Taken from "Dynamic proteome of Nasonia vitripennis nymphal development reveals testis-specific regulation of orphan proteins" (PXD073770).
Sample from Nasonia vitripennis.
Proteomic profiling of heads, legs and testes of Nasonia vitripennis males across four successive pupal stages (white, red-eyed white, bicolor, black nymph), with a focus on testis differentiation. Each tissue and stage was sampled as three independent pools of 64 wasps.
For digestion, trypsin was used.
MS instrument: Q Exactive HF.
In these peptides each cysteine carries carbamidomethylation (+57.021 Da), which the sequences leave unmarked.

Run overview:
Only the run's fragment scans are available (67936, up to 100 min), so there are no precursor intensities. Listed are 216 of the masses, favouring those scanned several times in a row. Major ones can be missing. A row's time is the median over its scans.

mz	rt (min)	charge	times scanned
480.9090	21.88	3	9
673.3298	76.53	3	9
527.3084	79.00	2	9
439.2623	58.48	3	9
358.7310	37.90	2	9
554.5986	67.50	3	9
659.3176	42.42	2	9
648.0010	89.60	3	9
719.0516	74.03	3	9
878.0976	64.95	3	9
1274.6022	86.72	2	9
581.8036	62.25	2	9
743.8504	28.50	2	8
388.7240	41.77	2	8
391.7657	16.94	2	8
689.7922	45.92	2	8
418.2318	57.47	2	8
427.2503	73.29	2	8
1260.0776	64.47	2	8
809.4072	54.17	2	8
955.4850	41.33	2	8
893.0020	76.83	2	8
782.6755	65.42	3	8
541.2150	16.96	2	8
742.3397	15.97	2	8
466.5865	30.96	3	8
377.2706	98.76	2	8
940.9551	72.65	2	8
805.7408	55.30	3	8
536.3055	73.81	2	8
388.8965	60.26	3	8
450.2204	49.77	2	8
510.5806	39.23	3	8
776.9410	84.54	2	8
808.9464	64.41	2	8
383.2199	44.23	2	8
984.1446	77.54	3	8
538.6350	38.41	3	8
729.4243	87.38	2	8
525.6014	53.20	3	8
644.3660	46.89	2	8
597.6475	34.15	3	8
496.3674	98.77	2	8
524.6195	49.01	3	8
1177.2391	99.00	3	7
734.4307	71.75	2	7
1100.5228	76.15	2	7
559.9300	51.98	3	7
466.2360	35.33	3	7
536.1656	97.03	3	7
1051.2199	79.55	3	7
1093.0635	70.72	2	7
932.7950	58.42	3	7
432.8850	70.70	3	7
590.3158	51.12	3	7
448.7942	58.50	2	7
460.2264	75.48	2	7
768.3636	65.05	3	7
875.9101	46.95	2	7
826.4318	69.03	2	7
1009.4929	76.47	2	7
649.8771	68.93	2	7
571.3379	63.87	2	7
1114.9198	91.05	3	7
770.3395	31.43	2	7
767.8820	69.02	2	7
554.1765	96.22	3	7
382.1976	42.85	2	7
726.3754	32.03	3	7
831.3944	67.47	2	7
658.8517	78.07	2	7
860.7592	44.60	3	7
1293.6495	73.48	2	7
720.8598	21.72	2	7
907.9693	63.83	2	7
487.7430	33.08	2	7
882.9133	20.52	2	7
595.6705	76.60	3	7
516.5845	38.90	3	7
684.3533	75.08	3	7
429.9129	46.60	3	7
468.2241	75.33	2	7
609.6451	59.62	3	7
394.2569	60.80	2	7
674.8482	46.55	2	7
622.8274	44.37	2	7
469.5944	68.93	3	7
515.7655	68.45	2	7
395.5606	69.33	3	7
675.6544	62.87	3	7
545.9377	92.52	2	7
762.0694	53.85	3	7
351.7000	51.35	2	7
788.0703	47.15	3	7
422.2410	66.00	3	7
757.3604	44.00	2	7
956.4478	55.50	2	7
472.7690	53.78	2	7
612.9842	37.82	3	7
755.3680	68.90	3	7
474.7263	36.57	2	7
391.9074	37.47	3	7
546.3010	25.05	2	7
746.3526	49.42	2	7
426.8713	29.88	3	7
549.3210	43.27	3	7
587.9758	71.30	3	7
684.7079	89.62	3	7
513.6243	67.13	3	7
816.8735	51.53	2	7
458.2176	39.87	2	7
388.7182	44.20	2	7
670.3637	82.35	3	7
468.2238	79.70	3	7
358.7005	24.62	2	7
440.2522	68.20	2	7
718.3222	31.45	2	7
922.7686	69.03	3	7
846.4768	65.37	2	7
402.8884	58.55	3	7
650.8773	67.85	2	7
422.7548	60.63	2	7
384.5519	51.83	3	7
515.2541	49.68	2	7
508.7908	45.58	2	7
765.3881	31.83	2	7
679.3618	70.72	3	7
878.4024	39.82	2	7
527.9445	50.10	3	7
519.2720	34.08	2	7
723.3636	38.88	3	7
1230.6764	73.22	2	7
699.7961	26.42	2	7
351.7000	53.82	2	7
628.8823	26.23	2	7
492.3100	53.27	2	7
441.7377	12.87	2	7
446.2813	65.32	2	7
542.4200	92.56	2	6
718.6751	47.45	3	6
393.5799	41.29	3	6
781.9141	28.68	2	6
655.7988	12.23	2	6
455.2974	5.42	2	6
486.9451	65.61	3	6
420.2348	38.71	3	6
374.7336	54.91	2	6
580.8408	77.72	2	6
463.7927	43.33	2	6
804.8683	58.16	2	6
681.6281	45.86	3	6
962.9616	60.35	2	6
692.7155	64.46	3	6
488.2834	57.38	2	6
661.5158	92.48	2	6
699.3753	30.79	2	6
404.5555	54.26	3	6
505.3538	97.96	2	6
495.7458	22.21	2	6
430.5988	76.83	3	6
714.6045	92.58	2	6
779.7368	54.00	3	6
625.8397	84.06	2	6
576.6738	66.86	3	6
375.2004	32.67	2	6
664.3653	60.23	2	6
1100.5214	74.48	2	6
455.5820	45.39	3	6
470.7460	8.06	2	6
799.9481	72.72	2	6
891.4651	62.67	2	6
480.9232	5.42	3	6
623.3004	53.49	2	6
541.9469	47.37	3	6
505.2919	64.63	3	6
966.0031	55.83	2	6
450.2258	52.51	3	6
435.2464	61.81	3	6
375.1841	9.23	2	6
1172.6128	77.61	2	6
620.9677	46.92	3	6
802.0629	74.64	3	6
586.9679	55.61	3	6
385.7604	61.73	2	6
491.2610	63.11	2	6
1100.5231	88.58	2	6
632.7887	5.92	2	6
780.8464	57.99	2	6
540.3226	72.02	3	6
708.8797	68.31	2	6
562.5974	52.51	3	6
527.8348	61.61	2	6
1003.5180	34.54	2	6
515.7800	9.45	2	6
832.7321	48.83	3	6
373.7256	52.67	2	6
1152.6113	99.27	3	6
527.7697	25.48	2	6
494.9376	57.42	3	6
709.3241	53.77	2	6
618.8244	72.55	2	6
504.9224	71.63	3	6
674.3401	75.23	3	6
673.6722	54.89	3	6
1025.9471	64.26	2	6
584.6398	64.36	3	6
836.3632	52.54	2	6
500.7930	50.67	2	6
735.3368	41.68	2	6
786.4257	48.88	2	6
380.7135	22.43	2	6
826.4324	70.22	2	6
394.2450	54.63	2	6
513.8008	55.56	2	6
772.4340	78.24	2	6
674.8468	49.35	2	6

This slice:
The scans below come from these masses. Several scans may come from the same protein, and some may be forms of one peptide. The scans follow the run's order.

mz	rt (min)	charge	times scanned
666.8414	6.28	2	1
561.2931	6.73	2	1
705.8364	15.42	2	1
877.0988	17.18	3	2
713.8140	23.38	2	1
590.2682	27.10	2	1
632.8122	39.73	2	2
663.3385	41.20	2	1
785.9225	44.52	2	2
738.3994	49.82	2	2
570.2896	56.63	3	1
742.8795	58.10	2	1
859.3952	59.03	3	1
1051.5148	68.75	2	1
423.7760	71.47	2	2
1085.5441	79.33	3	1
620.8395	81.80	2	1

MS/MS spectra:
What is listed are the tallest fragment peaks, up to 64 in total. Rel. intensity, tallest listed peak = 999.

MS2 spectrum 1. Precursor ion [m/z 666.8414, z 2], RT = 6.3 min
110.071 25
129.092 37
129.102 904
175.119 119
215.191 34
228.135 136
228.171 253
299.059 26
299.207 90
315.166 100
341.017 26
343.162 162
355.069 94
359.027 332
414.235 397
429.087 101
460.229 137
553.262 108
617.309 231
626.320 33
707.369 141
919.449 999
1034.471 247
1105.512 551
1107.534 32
Leading candidate: VKADPDSESTKR (confidence 0.99)
Explained peaks: y1 (175.119); b2 (228.171); b3 (299.207); int(KAD) (315.166); b4 (414.235); y8^2 (460.229); y10^2 (553.262); y11^2 (617.309); b6 (626.320); y6 (707.369); y8 (919.449); y9 (1034.471); y10 (1105.512)

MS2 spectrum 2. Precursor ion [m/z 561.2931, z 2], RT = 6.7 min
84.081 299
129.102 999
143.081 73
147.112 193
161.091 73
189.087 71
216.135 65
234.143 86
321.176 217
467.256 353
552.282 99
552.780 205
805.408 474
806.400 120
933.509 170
Leading candidate: STKNELQSSK (confidence 0.90)
Explained peaks: imm. K-NH3 (84.081); y1-H2O (129.102); y1 (147.112); a2 (161.091); b2 (189.087); y2-H2O (216.135); y2 (234.143); y3 (321.176); y8^2 (467.256); precursor-H2O^2 (552.282); precursor-NH3^2 (552.780); y7 (805.408); y8 (933.509)

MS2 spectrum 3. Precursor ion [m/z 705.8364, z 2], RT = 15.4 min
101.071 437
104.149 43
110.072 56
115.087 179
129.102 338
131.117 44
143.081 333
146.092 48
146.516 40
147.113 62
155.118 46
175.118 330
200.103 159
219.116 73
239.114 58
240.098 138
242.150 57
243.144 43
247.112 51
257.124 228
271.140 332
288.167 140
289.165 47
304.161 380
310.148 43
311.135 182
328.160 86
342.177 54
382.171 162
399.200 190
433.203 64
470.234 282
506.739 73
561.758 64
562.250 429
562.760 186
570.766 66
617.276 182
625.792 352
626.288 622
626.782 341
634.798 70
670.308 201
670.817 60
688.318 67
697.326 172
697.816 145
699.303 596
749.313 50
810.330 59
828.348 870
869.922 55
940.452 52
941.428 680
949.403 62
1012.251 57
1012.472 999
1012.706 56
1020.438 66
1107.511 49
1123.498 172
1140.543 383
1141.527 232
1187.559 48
Leading candidate: AAQQAIEHEEER (confidence 0.99)
Explained peaks: imm. Q (101.071); imm. H (110.072); a2 (115.087); b2 (143.081); y1 (175.118); int(AQ) (200.103); a3 (243.144); int(QQ) (257.124); b3 (271.140); y2 (304.161); int(AQQ) (328.160); b4-NH3 (382.171); b4 (399.200); y3 (433.203); b5 (470.234); y8^2 (506.739); y9-H2O^2 (561.758); y4 (562.250); y9^2 (570.766); y10-H2O^2 (625.792); y10-NH3^2 (626.288); y10^2 (634.798); y11^2 (670.308); precursor-NH3^2 (697.326); y5 (699.303); y6-H2O (810.330); y6 (828.348); y7 (941.428); y8 (1012.472); b10 (1107.511); y9-NH3 (1123.498); y9 (1140.543)

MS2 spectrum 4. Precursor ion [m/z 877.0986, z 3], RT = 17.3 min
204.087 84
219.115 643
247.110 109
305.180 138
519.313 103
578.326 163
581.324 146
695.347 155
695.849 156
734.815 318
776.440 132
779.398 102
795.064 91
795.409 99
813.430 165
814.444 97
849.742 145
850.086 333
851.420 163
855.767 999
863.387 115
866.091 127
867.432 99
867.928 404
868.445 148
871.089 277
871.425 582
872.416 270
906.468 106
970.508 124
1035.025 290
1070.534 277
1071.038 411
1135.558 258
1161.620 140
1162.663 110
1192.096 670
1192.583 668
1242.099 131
Leading candidate: unidentified

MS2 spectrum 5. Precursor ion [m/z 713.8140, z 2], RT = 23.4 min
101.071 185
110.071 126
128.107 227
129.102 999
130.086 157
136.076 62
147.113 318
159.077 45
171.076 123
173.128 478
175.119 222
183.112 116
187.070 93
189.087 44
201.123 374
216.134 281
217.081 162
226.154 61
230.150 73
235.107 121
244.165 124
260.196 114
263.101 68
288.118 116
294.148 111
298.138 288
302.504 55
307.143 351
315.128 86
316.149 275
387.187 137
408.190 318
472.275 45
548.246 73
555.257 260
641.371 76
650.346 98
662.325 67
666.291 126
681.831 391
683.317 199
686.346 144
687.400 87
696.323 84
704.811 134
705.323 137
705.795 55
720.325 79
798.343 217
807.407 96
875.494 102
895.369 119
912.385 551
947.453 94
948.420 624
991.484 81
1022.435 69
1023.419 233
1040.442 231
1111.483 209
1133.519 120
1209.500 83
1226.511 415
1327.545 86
Leading candidate: VTDAQNDQFTCK (confidence 0.99)
Explained peaks: imm. Q (101.071); y1-H2O (129.102); y1-NH3 (130.086); y1 (147.113); int(DA-CO) (159.077); a2 (173.128); b2-H2O (183.112); int(DA) (187.070); int(TD-CO) (189.087); b2 (201.123); int(TD) (217.081); int(TDA) (288.118); b3-H2O (298.138); y2 (307.143); int(DAQ) (315.128); b3 (316.149); b4 (387.187); y3 (408.190); y4 (555.257); y5-NH3 (666.291); y5 (683.317); precursor-H2O^2 (704.811); y6 (798.343); y7 (912.385); y8-H2O (1022.435); y8-NH3 (1023.419); y8 (1040.442); y9 (1111.483); y10 (1226.511); y11 (1327.545)

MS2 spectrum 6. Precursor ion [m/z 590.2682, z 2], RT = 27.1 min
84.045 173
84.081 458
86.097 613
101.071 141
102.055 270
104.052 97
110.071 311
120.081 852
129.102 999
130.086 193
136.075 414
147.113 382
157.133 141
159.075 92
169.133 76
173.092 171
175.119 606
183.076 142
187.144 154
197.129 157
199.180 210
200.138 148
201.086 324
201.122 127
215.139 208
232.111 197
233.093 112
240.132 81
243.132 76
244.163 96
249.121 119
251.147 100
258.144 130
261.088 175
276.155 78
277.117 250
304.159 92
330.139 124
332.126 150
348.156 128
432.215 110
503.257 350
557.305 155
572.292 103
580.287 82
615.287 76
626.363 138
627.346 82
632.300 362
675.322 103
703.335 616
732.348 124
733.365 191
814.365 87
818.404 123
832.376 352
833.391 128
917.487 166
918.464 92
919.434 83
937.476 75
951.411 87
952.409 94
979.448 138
Leading candidate: EAFEAEAQER (confidence 0.99)
Explained peaks: imm. E-H2O (84.045); imm. Q (101.071); a1 (102.055); imm. F (120.081); a2 (173.092); y1 (175.119); b2-H2O (183.076); b2 (201.086); y2 (304.159); b3 (348.156); y3 (432.215); y4 (503.257); y5 (632.300); y6 (703.335); y7-H2O (814.365); y7 (832.376); y8 (979.448)

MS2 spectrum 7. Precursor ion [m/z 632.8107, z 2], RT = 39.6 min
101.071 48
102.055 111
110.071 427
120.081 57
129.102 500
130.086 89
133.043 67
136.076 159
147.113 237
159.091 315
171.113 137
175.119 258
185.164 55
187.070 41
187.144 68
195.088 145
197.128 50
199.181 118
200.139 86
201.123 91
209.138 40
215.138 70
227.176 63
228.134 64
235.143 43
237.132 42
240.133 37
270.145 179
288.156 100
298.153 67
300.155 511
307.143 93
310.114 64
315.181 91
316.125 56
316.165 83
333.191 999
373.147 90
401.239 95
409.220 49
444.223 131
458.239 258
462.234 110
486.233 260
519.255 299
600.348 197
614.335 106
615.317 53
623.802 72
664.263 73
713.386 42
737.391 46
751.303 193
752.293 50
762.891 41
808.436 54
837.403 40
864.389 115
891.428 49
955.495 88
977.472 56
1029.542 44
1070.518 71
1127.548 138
Leading candidate: SSLLISGGAGDCK (confidence 0.90)
Explained peaks: y1-H2O (129.102); y1-NH3 (130.086); imm. C(cam) (133.043); y1 (147.113); b3-H2O (270.145); b3 (288.156); y2 (307.143); b4 (401.239); precursor-H2O^2 (623.802); y8 (751.303); y9 (864.389); y10 (977.472)

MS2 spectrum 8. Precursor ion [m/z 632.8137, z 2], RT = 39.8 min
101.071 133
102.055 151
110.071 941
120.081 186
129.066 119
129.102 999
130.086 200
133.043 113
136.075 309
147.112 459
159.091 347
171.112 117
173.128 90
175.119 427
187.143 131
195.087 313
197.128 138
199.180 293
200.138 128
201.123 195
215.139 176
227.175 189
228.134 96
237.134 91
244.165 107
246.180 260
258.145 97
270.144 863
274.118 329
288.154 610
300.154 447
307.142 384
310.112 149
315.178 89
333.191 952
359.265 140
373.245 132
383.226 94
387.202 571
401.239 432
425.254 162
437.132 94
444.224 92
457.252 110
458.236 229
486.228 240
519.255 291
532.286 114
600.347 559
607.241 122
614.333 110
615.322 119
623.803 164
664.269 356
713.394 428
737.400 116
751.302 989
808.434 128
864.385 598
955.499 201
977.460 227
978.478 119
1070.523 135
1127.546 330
The same precursor as scan 7 and at about the same time. Shared peaks include scan 7's b3, b4, y1, y2, y8, y9 and y10.
Leading candidate: SSLLISGGAGDCK (confidence 0.99)
Explained peaks: y1-H2O (129.102); y1-NH3 (130.086); imm. C(cam) (133.043); y1 (147.112); int(ISG) (258.145); b3-H2O (270.144); b3 (288.154); y2 (307.142); a4 (373.245); b4-H2O (383.226); b4 (401.239); precursor-H2O^2 (623.803); y7 (664.269); y8 (751.302); y9 (864.385); y10 (977.460)

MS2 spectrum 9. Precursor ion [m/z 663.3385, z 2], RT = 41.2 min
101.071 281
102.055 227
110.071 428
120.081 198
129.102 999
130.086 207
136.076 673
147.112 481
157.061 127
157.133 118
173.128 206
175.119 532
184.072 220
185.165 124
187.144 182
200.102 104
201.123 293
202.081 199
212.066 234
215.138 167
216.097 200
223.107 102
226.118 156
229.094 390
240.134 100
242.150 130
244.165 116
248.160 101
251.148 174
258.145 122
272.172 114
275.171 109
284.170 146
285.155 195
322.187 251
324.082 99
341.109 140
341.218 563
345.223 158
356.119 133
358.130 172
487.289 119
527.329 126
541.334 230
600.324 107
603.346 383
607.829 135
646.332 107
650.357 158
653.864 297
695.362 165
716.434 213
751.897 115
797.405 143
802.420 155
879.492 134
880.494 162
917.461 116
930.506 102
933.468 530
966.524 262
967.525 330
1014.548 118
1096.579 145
Leading candidate: NNESYISQLQK with an M+2 precursor (confidence 0.99)
Explained peaks: imm. Q (101.071); imm. E (102.055); y1-H2O (129.102); y1-NH3 (130.086); imm. Y (136.076); y1 (147.112); b2-NH3 (212.066); b2 (229.094); y2-NH3 (258.145); y2 (275.171); b3-NH3 (341.109); y5 (603.346); y6 (716.434); y7 (879.492); y7 isotope (880.494); y8 (966.524); y8 isotope (967.525)

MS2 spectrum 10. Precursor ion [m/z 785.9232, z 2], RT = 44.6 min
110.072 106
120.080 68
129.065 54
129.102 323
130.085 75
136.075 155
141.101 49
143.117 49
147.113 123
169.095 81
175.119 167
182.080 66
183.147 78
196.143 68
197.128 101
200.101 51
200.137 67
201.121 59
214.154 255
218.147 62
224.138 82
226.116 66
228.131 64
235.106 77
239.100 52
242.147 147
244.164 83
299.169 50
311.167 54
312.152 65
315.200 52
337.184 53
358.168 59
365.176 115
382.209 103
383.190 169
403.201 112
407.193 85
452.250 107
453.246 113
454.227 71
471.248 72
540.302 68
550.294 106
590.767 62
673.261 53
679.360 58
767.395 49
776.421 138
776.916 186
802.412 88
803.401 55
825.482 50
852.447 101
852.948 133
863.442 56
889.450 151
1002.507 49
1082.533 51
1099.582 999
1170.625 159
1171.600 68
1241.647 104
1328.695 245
Leading candidate: QLSAAPLSSQAINNR with an M+1 precursor (confidence 0.99)
Explained peaks: int(AP-CO) (141.101); int(AP) (169.095); y1 (175.119); int(QA) (200.101); int(IN-CO) (200.137); int(LS) (201.121); a2 (214.154); b2-H2O (224.138); int(IN) (228.131); b2 (242.147); int(AIN) (299.169); b3-H2O (311.167); b3-NH3 (312.152); b4-H2O (382.209); b4-NH3 (383.190); y3 (403.201); b5-H2O (453.246); b5-NH3 (454.227); b5 (471.248); y10^2 (550.294); precursor-H2O^2 (776.421); precursor-NH3^2 (776.916); y7 (802.412); y8 (889.450); y10 (1099.582); y11 (1170.625); y12 (1241.647); y13 (1328.695)

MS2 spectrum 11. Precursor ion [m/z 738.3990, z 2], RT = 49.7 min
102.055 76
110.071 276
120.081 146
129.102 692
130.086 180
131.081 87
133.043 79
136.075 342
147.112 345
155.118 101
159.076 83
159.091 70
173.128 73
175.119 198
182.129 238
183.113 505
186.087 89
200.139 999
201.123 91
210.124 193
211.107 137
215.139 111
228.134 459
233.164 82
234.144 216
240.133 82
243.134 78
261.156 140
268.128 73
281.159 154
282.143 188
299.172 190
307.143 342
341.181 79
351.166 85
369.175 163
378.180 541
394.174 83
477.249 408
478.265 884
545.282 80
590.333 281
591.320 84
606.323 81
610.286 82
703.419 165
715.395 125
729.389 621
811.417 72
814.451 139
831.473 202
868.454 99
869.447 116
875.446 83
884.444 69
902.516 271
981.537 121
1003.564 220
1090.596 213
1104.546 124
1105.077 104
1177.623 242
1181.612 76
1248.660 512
Leading candidate: QVASSTAQLLVACK (confidence 0.99)
Explained peaks: y1-H2O (129.102); y1-NH3 (130.086); int(AS-CO) (131.081); imm. C(cam) (133.043); y1 (147.112); int(AS) (159.076); a2 (200.139); b2-H2O (210.124); b2-NH3 (211.107); b2 (228.134); b3-H2O (281.159); b3-NH3 (282.143); b3 (299.172); y2 (307.143); b4-NH3 (369.175); y3 (378.180); y4 (477.249); y5 (590.333); y6 (703.419); precursor-H2O^2 (729.389); y7-NH3 (814.451); y7 (831.473); b9-H2O (868.454); y8 (902.516); b10-H2O (981.537); y9 (1003.564); y10 (1090.596); y11 (1177.623); y12 (1248.660)

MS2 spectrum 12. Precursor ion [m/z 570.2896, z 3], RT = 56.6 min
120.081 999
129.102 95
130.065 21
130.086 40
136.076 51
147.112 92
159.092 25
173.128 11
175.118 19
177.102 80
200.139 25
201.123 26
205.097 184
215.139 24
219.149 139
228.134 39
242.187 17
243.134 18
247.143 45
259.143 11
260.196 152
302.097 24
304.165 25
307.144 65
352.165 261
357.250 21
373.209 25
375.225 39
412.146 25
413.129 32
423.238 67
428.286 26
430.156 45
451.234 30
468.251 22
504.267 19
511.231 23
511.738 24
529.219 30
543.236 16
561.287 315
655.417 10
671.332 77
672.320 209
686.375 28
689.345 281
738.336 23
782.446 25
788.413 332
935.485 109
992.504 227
Leading candidate: not identified
Part of the spectrum fits: FGFVQGEDLK, charge 2, m/z 570.29; its peaks: y1 (147.112); b2 (205.097); y2 (260.196); b3 (352.165); y3 (375.225); b4 (451.234); y4 (504.267); y5 (561.287); y6 (689.345); y7 (788.413); y8 (935.485); y9 (992.504)

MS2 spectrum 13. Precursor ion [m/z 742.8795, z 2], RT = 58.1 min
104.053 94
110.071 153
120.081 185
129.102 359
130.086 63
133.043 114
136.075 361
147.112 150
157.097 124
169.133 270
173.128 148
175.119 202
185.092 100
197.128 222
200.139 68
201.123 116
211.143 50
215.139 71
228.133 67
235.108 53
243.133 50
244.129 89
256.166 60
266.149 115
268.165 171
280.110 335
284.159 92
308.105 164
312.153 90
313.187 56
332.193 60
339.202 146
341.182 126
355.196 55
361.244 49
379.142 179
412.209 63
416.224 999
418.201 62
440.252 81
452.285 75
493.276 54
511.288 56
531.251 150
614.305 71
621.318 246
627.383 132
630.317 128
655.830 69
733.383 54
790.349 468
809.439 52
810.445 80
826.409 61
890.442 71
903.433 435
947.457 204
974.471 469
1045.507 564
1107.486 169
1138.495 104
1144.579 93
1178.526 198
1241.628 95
Leading candidate: VGSPVAALCVDPSGR (confidence 0.99)
Explained peaks: a2 (129.102); imm. C(cam) (133.043); b2 (157.097); int(PV-CO) (169.133); y1 (175.119); int(SP) (185.092); int(PV) (197.128); b3 (244.129); int(AAL) (256.166); int(SPV-H2O) (266.149); int(PVA) (268.165); int(SPV) (284.159); int(VDP) (312.153); a4 (313.187); int(PVAA) (339.202); b4 (341.182); int(SPVA) (355.196); y4 (416.224); b5 (440.252); int(PVAAL) (452.285); b6-H2O (493.276); b6 (511.288); y5 (531.251); y12^2 (621.318); y6 (630.317); y13-H2O^2 (655.830); y7 (790.349); y8 (903.433); y9 (974.471); y10 (1045.507); y11 (1144.579); y12 (1241.628)

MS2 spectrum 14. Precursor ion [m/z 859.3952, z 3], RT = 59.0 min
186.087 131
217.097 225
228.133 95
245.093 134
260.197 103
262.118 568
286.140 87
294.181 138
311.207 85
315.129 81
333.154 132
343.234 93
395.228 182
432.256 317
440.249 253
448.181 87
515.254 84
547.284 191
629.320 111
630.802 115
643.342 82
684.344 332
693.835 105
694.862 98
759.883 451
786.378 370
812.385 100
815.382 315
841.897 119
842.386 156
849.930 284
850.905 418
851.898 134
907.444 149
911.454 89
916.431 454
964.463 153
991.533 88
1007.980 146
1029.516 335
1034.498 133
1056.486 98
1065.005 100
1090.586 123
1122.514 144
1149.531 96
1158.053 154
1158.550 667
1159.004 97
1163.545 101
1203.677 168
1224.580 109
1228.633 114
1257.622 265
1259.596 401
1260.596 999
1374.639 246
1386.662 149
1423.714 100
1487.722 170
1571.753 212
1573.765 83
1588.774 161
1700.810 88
Leading candidate: FNADNSNLEGQEVELTMHDGTVR (confidence 0.99)
Explained peaks: int(NA) (186.087); int(NL) (228.133); b2-NH3 (245.093); b2 (262.118); int(EGQ) (315.129); b3 (333.154); y4 (432.256); b4 (448.181); y9^2 (515.254); y5 (547.284); y11^2 (629.320); y6 (684.344); y12^2 (693.835); y14^2 (786.378); y7 (815.382); y15-H2O^2 (841.897); y15-NH3^2 (842.386); y15^2 (850.905); y16^2 (907.444); y8 (916.431); y17^2 (964.463); y18^2 (1007.980); y9 (1029.516); y19-NH3^2 (1056.486); y19^2 (1065.005); y20^2 (1122.514); y21-NH3^2 (1149.531); y10 (1158.550); y11 (1257.622); y12 (1386.662); y14 (1571.753); y15 (1700.810)
Likely co-fragmented peptide: KTLNPEFNETFTFK, charge 2, m/z 858.44; its peaks: y2 (294.181); b3 (343.234); y3 (395.228); y5 (643.342); y10 (1259.596)

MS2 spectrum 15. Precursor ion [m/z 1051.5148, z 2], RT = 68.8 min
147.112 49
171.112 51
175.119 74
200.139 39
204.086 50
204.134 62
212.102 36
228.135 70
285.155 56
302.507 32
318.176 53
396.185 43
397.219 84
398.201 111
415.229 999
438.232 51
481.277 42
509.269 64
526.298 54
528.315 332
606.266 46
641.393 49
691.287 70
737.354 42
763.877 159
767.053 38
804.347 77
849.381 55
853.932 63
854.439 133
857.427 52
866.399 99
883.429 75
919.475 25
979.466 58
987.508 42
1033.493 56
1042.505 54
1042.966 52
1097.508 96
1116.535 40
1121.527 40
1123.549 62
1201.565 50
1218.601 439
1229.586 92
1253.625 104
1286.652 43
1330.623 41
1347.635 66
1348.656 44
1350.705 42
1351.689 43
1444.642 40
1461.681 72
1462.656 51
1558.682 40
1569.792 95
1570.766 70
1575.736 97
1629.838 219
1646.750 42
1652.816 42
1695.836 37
Leading candidate: GLLGNANNEPSDDYILPNGK with an M+1 precursor (confidence 0.90)
Explained peaks: y1 (147.112); b2 (171.112); y2 (204.134); int(PN) (212.102); int(LGN) (285.155); y3 (318.176); y4-H2O (397.219); y4-NH3 (398.201); y4 (415.229); b5-NH3 (438.232); b6-NH3 (509.269); b6 (526.298); y5 (528.315); y6 (641.393); int(PSDDYI) (691.287); b8-NH3 (737.354); b9-NH3 (866.399); b9 (883.429); y8 (919.475); precursor-NH3^2 (1042.505); y10 (1121.527); y11-NH3 (1201.565); y11 (1218.601); y12-NH3 (1330.623); y12 (1347.635); y13-NH3 (1444.642); y13 (1461.681); y14-NH3 (1558.682); y14 (1575.736); y15 (1646.750)

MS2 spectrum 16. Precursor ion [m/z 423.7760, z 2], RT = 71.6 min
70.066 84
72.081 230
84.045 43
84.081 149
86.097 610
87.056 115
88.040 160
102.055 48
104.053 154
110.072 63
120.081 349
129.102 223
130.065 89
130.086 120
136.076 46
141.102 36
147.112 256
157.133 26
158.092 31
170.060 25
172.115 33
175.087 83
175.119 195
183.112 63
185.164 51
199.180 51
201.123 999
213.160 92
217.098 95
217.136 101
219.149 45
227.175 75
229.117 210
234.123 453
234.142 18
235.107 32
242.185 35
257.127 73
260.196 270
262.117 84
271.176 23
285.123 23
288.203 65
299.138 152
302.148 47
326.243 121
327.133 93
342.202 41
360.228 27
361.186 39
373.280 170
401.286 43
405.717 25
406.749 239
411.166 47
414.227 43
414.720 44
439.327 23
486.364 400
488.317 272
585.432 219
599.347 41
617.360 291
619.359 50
Leading candidate: NFVLLLK (confidence 0.95)
Explained peaks: imm. V (72.081); imm. K-NH3 (84.081); imm. L/I (86.097); a1 (87.056); imm. F (120.081); y1-H2O (129.102); y1-NH3 (130.086); y1 (147.112); a2 (234.123); y2-H2O (242.185); y2 (260.196); b2 (262.117); int(VLL) (326.243); int(FVL) (360.228); b3 (361.186); y3 (373.280); int(VLLL) (439.327); y4 (486.364); y5 (585.432)

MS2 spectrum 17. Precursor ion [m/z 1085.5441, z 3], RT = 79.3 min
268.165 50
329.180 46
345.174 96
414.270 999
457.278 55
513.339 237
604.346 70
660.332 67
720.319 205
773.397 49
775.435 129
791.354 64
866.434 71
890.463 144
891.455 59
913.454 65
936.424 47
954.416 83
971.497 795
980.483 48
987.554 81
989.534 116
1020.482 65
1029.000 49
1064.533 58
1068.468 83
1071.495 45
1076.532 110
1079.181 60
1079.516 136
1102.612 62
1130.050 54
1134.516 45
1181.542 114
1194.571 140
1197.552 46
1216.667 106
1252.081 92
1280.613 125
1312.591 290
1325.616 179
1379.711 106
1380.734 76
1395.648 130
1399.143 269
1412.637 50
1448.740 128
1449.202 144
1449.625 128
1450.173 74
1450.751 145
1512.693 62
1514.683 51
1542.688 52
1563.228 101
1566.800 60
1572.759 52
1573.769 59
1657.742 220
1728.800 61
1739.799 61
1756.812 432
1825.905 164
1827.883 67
Leading candidate: unidentified
Part of the spectrum fits: KSEPYDAYNLVDFDVPIGK, charge 2, m/z 1085.54; its peaks: y4 (414.270); y5 (513.339); b6 (720.319); y7 (775.435); b7 (791.354); y8 (890.463); b8 (954.416); y9 (989.534); b9 (1068.468); y10 (1102.612); b10 (1181.542); b11 (1280.613); b12 (1395.648); y13 (1450.751); b14 (1657.742); b15 (1756.812); y16 (1825.905)

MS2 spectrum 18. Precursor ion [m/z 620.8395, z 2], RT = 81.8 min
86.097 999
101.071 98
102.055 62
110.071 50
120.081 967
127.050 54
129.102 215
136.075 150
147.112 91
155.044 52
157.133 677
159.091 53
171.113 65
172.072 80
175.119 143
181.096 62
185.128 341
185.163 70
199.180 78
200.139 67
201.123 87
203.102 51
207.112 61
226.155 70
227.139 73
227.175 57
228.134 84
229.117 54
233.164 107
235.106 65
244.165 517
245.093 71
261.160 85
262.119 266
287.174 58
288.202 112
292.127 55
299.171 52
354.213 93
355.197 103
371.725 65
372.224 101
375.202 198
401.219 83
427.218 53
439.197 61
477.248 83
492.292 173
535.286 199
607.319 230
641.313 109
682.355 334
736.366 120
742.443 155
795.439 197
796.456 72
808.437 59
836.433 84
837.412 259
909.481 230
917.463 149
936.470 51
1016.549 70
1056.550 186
Leading candidate: ALFNLFYQPK (confidence 0.99)
Explained peaks: imm. L/I (86.097); imm. Q (101.071); imm. F (120.081); y1-H2O (129.102); imm. Y (136.075); y1 (147.112); a2 (157.133); b2 (185.128); int(NL-CO) (200.139); y2-H2O (226.155); y2-NH3 (227.139); int(NL) (228.134); int(LF-CO) (233.164); y2 (244.165); int(LF) (261.160); int(FN) (262.119); int(YQ) (292.127); y3-H2O (354.213); y3-NH3 (355.197); y3 (372.224); int(LFN) (375.202); int(FYQ) (439.197); y4 (535.286); y5 (682.355); y6 (795.439); y7 (909.481); y8 (1056.550)

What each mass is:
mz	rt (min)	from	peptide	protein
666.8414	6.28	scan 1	VKADPDSESTKR	Talin-1 (A0A7M7H5R8)
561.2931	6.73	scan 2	STKNELQSSK	Uncharacterized protein (A0A7M7LM53)
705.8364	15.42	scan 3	AAQQAIEHEEER	Talin-1 (A0A7M7H5R8)
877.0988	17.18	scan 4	unknown	-
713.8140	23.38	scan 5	VTDAQNDQFTCK	Talin-1 (A0A7M7H5R8)
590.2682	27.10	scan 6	EAFEAEAQER	Uncharacterized protein (A0A7M7LM53)
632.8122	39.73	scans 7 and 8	SSLLISGGAGDCK	CTLH domain-containing protein (A0A7M7QIL3)
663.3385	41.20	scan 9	NNESYISQLQK with an M+2 precursor	Talin-1 (A0A7M7H5R8)
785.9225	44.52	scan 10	QLSAAPLSSQAINNR with an M+1 precursor	CTLH domain-containing protein (A0A7M7QIL3)
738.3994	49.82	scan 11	QVASSTAQLLVACK	Talin-1 (A0A7M7H5R8)
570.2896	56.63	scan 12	unknown	-
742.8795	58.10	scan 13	VGSPVAALCVDPSGR	CTLH domain-containing protein (A0A7M7QIL3)
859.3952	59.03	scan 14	FNADNSNLEGQEVELTMHDGTVR	CTLH domain-containing protein (A0A7M7QIL3)
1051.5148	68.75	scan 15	GLLGNANNEPSDDYILPNGK with an M+1 precursor	Apolipophorins (A0A7M7G5E8)
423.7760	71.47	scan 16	NFVLLLK	Uncharacterized protein (A0A7M7LM53)
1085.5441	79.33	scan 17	unknown	-
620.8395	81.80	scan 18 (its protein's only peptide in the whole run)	ALFNLFYQPK	Synembryn (A0A7M7G9Q7) (rests on one peptide)

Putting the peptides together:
- Scans 1, 3, 5, 9 and 11: 5 peptides of Talin-1 (A0A7M7H5R8). These scans cover residues 2452-2477, 2495-2506 and 2710-2732 of its 2825 residues.
- Scans 2, 6 and 16: 3 peptides of Uncharacterized protein (A0A7M7LM53). These scans cover residues 69-78, 218-224 and 228-237 of its 973 residues.
- Scans 7, 8, 10, 13 and 14: 4 peptides of CTLH domain-containing protein (A0A7M7QIL3). These scans cover residues 584-598, 785-807, 819-831 and 897-911 of its 1018 residues.